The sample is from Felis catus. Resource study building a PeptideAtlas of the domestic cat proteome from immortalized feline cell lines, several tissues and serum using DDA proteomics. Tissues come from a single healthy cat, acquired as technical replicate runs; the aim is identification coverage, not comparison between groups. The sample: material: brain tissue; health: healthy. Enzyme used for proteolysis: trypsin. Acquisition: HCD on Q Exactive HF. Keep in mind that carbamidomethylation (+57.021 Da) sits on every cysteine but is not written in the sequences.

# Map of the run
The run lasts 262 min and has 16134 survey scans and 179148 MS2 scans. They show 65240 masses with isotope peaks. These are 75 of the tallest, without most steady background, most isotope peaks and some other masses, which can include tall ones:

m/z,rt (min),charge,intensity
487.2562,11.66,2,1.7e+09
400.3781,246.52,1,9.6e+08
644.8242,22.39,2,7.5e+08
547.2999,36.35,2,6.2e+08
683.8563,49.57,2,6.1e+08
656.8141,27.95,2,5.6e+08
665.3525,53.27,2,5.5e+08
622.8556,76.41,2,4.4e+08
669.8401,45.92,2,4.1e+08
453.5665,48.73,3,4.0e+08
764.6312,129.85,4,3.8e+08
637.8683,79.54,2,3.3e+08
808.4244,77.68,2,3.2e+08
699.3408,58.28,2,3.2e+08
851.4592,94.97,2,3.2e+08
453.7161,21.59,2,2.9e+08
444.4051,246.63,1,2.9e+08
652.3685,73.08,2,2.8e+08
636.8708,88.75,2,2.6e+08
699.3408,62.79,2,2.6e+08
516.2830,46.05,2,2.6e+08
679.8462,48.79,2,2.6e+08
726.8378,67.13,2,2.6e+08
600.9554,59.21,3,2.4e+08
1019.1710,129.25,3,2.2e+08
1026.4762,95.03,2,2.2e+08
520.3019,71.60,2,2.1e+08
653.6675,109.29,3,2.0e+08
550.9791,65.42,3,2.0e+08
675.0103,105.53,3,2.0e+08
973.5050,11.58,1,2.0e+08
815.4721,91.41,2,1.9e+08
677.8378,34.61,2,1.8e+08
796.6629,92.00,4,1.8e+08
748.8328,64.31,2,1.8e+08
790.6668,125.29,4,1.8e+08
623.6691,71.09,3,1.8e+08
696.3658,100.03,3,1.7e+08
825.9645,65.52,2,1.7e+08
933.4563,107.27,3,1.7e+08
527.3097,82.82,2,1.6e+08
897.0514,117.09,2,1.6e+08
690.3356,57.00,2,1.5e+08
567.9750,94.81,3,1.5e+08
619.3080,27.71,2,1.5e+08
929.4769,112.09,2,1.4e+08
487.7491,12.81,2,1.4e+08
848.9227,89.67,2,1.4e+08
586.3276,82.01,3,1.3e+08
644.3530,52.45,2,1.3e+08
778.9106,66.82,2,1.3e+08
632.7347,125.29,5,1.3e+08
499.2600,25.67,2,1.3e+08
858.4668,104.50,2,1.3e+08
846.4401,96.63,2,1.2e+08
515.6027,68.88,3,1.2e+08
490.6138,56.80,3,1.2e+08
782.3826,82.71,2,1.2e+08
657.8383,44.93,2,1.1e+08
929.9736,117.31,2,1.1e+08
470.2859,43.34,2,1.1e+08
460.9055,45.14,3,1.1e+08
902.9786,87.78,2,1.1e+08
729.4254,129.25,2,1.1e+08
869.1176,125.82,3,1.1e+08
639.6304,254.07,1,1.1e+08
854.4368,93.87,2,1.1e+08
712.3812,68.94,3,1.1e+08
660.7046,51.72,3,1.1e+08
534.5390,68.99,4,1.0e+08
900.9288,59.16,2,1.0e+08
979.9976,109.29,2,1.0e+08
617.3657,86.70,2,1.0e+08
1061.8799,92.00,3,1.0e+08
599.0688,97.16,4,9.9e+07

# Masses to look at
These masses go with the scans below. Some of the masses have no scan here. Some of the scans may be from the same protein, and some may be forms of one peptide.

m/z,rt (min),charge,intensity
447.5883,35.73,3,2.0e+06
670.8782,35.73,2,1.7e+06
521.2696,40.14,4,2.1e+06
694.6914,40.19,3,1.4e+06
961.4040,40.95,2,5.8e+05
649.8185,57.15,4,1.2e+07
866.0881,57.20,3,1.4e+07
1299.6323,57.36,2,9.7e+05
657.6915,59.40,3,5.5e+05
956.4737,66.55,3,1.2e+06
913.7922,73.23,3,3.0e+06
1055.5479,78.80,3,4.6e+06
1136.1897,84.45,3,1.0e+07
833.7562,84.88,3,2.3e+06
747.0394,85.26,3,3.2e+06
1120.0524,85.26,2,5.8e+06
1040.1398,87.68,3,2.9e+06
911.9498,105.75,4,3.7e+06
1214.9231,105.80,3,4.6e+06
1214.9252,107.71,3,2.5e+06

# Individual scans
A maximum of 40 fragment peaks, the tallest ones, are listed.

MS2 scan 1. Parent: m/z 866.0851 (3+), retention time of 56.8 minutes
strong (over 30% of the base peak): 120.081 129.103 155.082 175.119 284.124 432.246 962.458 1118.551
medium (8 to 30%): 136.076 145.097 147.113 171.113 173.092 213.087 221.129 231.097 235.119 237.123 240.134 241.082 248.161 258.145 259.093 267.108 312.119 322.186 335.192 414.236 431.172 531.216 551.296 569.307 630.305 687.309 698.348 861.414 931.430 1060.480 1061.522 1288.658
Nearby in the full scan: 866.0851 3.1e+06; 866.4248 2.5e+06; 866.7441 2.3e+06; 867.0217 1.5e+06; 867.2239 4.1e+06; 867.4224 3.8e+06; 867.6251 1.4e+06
Peaks accounted for:
y4 432.246
y1-H2O 129.103
imm(F) 120.081
y8 962.458
y10 1118.551
b2-H2O 155.082
b3-H2O 284.124
y5 569.307
b2 173.092
y7 861.414
int(HP) 235.119
y6 698.348
a2 145.097
y5-H2O 551.296
y2 248.161
imm(Y) 136.076
int(TYEH) 531.216
y3 335.192
int(TE) 231.097
y1 147.113
y12 1288.658
int(TE-H2O) 213.087
y4-H2O 414.236
int(EH) 267.108
y9 1061.522
int(GVT) 258.145
int(EE) 259.093
int(EE-H2O) 241.082
b9 931.430
int(GL) 171.113
int(GVT-H2O) 240.134
b10 1060.480
Potential peptides:
1) ATEEASDKVETFGLGVTYEHPSTK (almost certain)

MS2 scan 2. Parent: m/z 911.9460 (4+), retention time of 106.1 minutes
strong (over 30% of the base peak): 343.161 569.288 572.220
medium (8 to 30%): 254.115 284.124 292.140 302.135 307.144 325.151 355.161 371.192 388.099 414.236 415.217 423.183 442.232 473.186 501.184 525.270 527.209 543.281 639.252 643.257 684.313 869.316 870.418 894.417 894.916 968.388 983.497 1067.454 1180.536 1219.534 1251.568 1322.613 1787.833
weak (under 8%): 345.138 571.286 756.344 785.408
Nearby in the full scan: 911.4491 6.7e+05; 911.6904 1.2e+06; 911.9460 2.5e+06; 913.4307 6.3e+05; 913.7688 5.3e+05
Peaks accounted for:
y5 569.288
int(PSSA) 343.161
int(PQEGD) 527.209
int(QLEA) 442.232
b3-H2O 284.124
b4 415.217
y16 1787.833
y8 870.418
b3 302.135
int(PQE) 355.161
int(PGHM) 423.183
y16 2+ isotope 894.916
b5 543.281
y9 983.497
int(PGH) 292.140
y6 684.313
b5-H2O 525.270
y16 2+ 894.417
int(ELQ) 371.192
b7 785.408
Potential peptides:
1) ATELQLEATQDLTPSSAVPQEGDMFLSVDPGHMK picked at isotope +2 (highly likely)

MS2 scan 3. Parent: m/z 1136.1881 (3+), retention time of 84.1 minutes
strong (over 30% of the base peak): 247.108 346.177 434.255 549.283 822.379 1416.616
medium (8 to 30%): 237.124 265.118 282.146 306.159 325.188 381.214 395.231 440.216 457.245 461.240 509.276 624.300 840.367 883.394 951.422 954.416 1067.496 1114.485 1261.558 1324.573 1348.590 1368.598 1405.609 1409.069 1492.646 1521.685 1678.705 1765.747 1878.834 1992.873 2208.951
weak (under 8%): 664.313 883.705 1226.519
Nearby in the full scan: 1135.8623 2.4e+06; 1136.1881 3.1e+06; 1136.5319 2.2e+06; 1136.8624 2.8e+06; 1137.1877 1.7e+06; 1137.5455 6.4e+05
Peaks accounted for:
b2-H2O 247.108
y7 822.379
y3 434.255
y26 2+ 1416.616
y4 549.283
b3-H2O 346.177
y16 1765.747
y9 1114.485
b2 265.118
y8 951.422
y13 1492.646
y24 2+ 1324.573
y15 1678.705
a2 237.124
y12 1405.609
int(PVQD) 440.216
int(PSPVQD) 624.300
y10 1261.558
int(PSPV) 381.214
int(PVQ) 325.188
y20 2208.951
y28 2+ 1521.685
y2 306.159
y11 1348.590
y18 1992.873
int(PSP) 282.146
int(PLPS) 395.231
b4 461.240
y17 1878.834
int(PSPVQ) 509.276
y22 2+ 1226.519
y5 664.313
Potential peptides:
1) YTVPLPSPVQDSENLSGESGSFYEGTDDKMR picked at isotope +1 (almost certain)

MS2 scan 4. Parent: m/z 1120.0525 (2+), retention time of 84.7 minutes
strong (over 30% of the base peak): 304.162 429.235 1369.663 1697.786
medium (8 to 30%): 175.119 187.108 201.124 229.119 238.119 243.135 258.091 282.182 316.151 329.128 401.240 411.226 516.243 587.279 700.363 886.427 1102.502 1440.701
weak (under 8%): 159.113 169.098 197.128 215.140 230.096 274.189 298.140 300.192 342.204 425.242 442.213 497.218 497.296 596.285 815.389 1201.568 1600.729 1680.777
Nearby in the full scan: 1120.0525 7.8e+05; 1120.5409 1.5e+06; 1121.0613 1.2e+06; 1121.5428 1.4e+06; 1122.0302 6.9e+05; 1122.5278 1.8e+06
Peaks accounted for:
y16 1697.786
y13 1369.663
b4 429.235
y2 304.162
y6 700.363
b3-H2O 282.182
int(SVE) 316.151
int(PCA) 329.128
int(PC) 258.091
int(VE) 229.119
y4 516.243
y10 1102.502
b2 201.124
y1 175.119
y5 587.279
y14 1440.701
b4-H2O 411.226
a4 401.240
int(SV) 187.108
int(EI) 243.135
y8 886.427
b3 300.192
int(PCAPA) 497.218
int(EI-CO) 215.140
int(PCAPAV) 596.285
int(IPCA) 442.213
int(VEI) 342.204
y15 1600.729
int(PC-CO) 230.096
int(SV-CO) 159.113
y11 1201.568
y7 815.389
int(AP) 169.098
int(SVE-H2O) 298.140
Potential peptides:
1) LSVEIPCAPAVSEADLAPDER (almost certain)

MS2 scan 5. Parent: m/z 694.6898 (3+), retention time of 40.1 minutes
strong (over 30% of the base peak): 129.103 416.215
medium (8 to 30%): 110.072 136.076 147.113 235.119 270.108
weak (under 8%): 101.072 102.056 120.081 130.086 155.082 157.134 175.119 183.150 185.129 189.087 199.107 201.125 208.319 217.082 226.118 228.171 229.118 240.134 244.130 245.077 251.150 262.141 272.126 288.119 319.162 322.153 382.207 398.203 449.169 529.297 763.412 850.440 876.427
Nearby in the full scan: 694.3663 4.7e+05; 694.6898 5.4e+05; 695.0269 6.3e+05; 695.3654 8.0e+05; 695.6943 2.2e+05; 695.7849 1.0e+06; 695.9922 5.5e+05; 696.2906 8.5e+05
Peaks accounted for:
y1-H2O 129.103
y4 416.215
imm(H) 110.072
int(PH) 235.119
y1 147.113
int(PGD) 270.108
y1-NH3 130.086
imm(F) 120.081
y3 319.162
int(EV-CO) 201.125
y4-H2O 398.203
int(DE-CO) 217.082
y7 763.412
y5 529.297
b2 228.171
y2-H2O 244.130
int(DE) 245.077
y2 262.141
y7 2+ 382.207
int(EV) 229.118
int(HI) 251.150
imm(E) 102.056
int(PG) 155.082
int(SPH) 322.153
y8 850.440
int(DEFG) 449.169
Potential peptides:
1) VKDEFGAEKEVSPHIPGDK (highly likely)

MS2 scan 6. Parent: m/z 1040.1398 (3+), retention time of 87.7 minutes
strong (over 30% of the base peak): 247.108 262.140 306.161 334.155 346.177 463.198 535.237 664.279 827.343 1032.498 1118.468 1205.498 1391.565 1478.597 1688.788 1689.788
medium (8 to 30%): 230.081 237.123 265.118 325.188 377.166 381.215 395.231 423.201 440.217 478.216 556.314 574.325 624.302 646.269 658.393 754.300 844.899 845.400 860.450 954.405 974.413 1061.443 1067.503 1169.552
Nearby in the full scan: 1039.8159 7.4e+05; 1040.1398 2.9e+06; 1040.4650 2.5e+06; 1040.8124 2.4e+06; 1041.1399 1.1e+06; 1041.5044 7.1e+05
Peaks accounted for:
b2-H2O 247.108
y5 535.237
y11 1205.498
b3-H2O 346.177
y7 827.343
y6 664.279
y14 1478.597
y13 1391.565
y10 1118.468
y2 262.140
y8 974.413
b2 265.118
int(PLPS) 395.231
int(PVQD) 440.217
y3 377.166
y6-H2O 646.269
int(PSPVQD) 624.302
y9 1061.443
int(PSPV) 381.215
int(PVQ) 325.188
y4 478.216
b5 574.325
a2 237.123
b5-H2O 556.314
Potential peptides:
1) YTVPLPSPVQDSENLSGESGSFYEGTDDK (almost certain)

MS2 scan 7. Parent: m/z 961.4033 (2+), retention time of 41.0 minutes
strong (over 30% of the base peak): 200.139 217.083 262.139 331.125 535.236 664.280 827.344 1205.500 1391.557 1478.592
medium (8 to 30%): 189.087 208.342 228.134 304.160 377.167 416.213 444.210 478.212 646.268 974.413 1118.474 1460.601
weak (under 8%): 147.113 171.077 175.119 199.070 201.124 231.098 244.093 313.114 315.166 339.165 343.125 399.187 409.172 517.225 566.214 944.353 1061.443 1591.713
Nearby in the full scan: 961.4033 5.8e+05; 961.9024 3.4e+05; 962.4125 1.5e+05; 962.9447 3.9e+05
Compared with scan 6, this peptide measures about 1196.61 Da lighter. Shared peaks include scan 6's y6, y7, y8, y9, y10, y11, y13 and y14.
Peaks accounted for:
b3 331.125
b2 217.083
y5 535.236
y6 664.280
y14 1478.592
int(NL-CO) 200.139
y11 1205.500
y13 1391.557
y7 827.344
y2 262.139
a2 189.087
y8 974.413
int(NL) 228.134
y10 1118.474
b4 444.210
y3 377.167
y4 478.212
a4 416.213
y6-H2O 646.268
b3-H2O 313.114
b2-H2O 199.070
int(EN) 244.093
y5-H2O 517.225
y9 1061.443
int(NLS) 315.166
y1 147.113
int(LS) 201.124
Potential peptides:
1) SENLSGESGSFYEGTDDK (almost certain)

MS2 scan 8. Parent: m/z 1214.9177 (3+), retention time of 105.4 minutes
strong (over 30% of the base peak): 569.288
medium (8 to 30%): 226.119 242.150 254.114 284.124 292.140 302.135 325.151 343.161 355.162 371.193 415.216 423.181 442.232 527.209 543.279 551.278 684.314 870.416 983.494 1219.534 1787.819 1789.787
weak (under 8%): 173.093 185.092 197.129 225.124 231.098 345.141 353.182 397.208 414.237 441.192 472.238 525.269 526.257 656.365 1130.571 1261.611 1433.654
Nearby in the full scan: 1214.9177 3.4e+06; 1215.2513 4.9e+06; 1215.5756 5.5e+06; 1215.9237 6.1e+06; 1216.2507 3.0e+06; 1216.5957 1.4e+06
Peaks accounted for:
y5 569.288
y16 1787.819
b3-H2O 284.124
b4 415.216
b3 302.135
int(PQEGD) 527.209
int(PSSA) 343.161
int(PQ) 226.119
int(PQE) 355.162
int(PGHM) 423.181
int(PGH) 292.140
int(QLEA) 442.232
y8 870.416
int(LQ) 242.150
y6 684.314
int(ELQ) 371.193
b5 543.279
y9 983.494
b5-H2O 525.269
int(ELQ-H2O) 353.182
b4-H2O 397.208
int(TQD) 345.141
y4 472.238
b6 656.365
y13 1433.654
b2 173.093
int(PS) 185.092
y11 1261.611
b5-NH3 526.257
int(TE) 231.098
int(VP) 197.129
y10 1130.571
Potential peptides:
1) ATELQLEATQDLTPSSAVPQEGDMFLSVDPGHMK (highly likely)

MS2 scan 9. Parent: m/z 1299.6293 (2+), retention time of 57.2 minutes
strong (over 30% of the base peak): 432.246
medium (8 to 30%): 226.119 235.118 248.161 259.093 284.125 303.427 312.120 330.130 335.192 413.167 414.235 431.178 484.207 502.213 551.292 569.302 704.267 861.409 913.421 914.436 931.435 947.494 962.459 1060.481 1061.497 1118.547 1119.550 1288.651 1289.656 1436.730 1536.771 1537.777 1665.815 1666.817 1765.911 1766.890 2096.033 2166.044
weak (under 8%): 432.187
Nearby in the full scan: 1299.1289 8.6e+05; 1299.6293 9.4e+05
Peaks accounted for:
y4 432.246
y5 569.302
y15 isotope 1666.817
b9 931.435
y14 isotope 1537.777
b3-H2O 284.125
b4 431.178
y3 335.192
y12 isotope 1289.656
int(HP) 235.118
y5-H2O 551.292
y8 962.459
int(EE) 259.093
y10 isotope 1119.550
y2 248.161
y12 1288.651
b4-H2O 413.167
b9-H2O 913.421
y15 1665.815
b5 502.213
int(EEA) 330.130
y14 1536.771
y10 1118.547
y7 861.409
b7 704.267
int(EEA-H2O) 312.120
y4-H2O 414.235
b10 1060.481
b5-H2O 484.207
Potential peptides:
1) ATEEASDKVETFGLGVTYEHPSTK picked at isotope +2 (almost certain)

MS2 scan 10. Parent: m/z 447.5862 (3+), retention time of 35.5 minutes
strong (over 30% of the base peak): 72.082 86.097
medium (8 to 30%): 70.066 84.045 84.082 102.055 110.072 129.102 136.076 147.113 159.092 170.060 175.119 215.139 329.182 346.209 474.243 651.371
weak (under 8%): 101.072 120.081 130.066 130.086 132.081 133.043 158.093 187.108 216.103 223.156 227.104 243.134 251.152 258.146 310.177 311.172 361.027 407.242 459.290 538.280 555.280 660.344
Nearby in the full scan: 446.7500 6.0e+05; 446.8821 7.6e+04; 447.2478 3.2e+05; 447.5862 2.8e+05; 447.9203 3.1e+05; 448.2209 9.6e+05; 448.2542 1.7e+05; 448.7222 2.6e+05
Peaks accounted for:
imm(L/I) 86.097
imm(V) 72.082
imm(K-NH3) 84.082
y1-H2O 129.102
imm(P) 70.066
int(EL-CO) 215.139
y1 147.113
imm(E) 102.055
y3 346.209
b3 329.182
imm(E-H2O) 84.045
int(EL) 243.134
b5 555.280
y2-NH3 258.146
y4 459.290
imm(Q) 101.072
y1-NH3 130.086
b3-H2O 311.172
int(EP) 227.104
Potential peptides:
1) KAEPELDVIAQK (highly likely)

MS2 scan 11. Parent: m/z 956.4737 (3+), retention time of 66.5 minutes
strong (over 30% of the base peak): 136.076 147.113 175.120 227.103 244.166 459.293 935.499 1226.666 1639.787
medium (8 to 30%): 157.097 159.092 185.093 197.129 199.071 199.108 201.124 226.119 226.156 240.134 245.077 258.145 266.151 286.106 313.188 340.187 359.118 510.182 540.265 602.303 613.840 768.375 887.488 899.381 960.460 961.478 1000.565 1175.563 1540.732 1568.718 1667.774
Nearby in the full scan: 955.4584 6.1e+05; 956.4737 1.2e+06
Peaks accounted for:
y11 1226.666
y4 459.293
y1 147.113
y8 887.488
int(PEI) 340.187
int(PSK) 313.188
int(GLS) 258.145
b3-H2O 286.106
y11 2+ 613.840
int(PEIAE) 540.265
y9 1000.565
b2-H2O 199.071
int(PPA) 266.151
int(PAA) 240.134
Potential peptides:
1) DTSPPAAEKAETGLSSVPEIAEVEPSKK (about even)

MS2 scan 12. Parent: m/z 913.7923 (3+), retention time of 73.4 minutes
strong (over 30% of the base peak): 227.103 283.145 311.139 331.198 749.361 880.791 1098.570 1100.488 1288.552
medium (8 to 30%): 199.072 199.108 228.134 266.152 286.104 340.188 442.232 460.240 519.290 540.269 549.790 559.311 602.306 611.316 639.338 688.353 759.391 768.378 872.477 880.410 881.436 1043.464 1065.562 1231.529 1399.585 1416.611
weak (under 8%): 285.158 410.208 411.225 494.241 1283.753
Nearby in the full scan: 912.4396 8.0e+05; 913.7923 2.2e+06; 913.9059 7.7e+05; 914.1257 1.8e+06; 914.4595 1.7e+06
Peaks accounted for:
y10 1098.570
y3 331.198
b9-NH3 880.410
y10 2+ 549.790
int(PEI) 340.188
int(PEIAE) 540.269
y7 759.391
y4 460.240
y4-H2O 442.232
y8 872.477
b3-H2O 286.104
y5 559.311
int(PEIAEV) 639.338
b2-H2O 199.072
y6 688.353
int(PPA) 266.152
int(PEIA) 411.225
Potential peptides:
1) DTSPPAAEKAETGLSSVPEIAEVEPSK (highly likely)
Likely also present: YFVQGMGYMPSASMTR, 2+, precursor 913.41. Ions: b2 311.139, b3 410.208, y4 494.241, y7 749.361, y9 1043.464, y10 1100.488, y11 1231.529, y12 1288.552, y13 1416.611

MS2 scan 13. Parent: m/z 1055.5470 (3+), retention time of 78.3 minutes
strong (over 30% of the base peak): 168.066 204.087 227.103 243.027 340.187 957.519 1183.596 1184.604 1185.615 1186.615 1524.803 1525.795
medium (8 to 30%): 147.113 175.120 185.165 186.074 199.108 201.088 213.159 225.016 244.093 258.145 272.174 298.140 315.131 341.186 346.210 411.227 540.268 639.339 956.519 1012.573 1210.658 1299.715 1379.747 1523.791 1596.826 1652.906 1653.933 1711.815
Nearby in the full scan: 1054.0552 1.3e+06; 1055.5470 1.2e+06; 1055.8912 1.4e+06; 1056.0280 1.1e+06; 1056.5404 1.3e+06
Peaks accounted for:
b2 201.088
y2-NH3 258.145
y1 147.113
y22 2+ 1210.658
y3 346.210
y9 1012.573
Potential peptides:
1) AETGLSSVPEIAEVEPSKKAEPELDVIAQK (about even)

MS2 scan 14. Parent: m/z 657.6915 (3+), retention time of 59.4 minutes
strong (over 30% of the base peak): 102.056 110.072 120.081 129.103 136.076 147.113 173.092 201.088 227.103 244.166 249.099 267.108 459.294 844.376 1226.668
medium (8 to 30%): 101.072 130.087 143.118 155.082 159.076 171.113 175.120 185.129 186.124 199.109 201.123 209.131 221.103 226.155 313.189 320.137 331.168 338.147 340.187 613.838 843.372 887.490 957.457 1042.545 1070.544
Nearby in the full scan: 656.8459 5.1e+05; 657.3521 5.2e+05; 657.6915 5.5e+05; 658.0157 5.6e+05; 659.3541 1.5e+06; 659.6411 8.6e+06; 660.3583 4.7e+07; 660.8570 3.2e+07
Peaks accounted for:
y1-H2O 129.103
a2 173.092
y1 147.113
b2 201.088
y4 459.294
imm(E) 102.056
y11 1226.668
y1-NH3 130.087
int(PSK) 313.189
y8 887.490
y11 2+ 613.838
int(PEI) 340.187
Potential peptides:
1) AETGLSSVPEIAEVEPSKK (highly likely)

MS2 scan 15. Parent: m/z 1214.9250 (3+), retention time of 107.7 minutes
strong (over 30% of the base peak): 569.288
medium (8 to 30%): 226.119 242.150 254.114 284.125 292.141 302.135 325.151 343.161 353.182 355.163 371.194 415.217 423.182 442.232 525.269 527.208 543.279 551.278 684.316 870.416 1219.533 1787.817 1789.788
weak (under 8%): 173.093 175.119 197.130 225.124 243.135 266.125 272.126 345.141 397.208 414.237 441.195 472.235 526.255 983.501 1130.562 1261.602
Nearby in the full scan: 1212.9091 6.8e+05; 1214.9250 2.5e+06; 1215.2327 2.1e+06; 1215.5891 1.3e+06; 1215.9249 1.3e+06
The same precursor as scan 8, but 2 min later. Recurring here: that scan's y4, y5, y6, y8, y9, y10, y11 and y16.
Peaks accounted for:
y5 569.288
y16 1787.817
b3-H2O 284.125
b4 415.217
int(PQ) 226.119
int(PQEGD) 527.208
int(PSSA) 343.161
b3 302.135
int(PQE) 355.163
int(PGH) 292.141
int(PGHM) 423.182
y8 870.416
int(LQ) 242.150
b5 543.279
int(PSS-H2O) 254.114
int(ELQ-H2O) 353.182
b5-H2O 525.269
y6 684.316
int(QLEA) 442.232
int(ELQ) 371.194
b4-H2O 397.208
b2 173.093
y9 983.501
int(VP) 197.130
int(EL-H2O) 225.124
int(TQD) 345.141
int(EL) 243.135
y4 472.235
y11 1261.602
y10 1130.562
b5-NH3 526.255
int(PSS) 272.126
Potential peptides:
1) ATELQLEATQDLTPSSAVPQEGDMFLSVDPGHMK (highly likely)

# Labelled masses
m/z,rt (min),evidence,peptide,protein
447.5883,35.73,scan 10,KAEPELDVIAQK,MAP2
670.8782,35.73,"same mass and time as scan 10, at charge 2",KAEPELDVIAQK,MAP2
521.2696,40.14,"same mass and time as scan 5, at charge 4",VKDEFGAEKEVSPHIPGDK,MAP2
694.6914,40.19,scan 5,VKDEFGAEKEVSPHIPGDK,MAP2
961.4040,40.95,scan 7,SENLSGESGSFYEGTDDK,MAP2
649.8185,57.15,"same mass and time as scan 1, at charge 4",ATEEASDKVETFGLGVTYEHPSTK,MAP2
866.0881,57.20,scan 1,ATEEASDKVETFGLGVTYEHPSTK,MAP2
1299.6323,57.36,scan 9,ATEEASDKVETFGLGVTYEHPSTK picked at isotope +2,MAP2
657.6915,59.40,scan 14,AETGLSSVPEIAEVEPSKK,MAP2
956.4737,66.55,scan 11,DTSPPAAEKAETGLSSVPEIAEVEPSKK (uncertain),"MAP2, if the peptide is right"
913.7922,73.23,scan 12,DTSPPAAEKAETGLSSVPEIAEVEPSK,MAP2
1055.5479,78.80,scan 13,AETGLSSVPEIAEVEPSKKAEPELDVIAQK (uncertain),"MAP2, if the peptide is right"
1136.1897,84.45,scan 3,YTVPLPSPVQDSENLSGESGSFYEGTDDKMR picked at isotope +1,MAP2
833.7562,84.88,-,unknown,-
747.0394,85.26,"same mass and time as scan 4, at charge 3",LSVEIPCAPAVSEADLAPDER,MAP2
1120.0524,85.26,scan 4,LSVEIPCAPAVSEADLAPDER,MAP2
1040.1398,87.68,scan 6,YTVPLPSPVQDSENLSGESGSFYEGTDDK,MAP2
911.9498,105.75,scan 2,ATELQLEATQDLTPSSAVPQEGDMFLSVDPGHMK picked at isotope +2,MAP2
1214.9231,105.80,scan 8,ATELQLEATQDLTPSSAVPQEGDMFLSVDPGHMK,MAP2
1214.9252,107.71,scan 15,ATELQLEATQDLTPSSAVPQEGDMFLSVDPGHMK,MAP2

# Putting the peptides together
- Scans 1, 2, 3, 4, 5, 6, 7, 8, 9, 10, 12, 14 and 15: 10 peptides of Microtubule-associated protein (MAP2, A0ABI7YUH5). These scans cover residues 1042-1072, 1092-1110, 1146-1169, 1176-1214, 1241-1274 and 1343-1363 of its 2001 residues. Scans 11 and 13 may belong here too.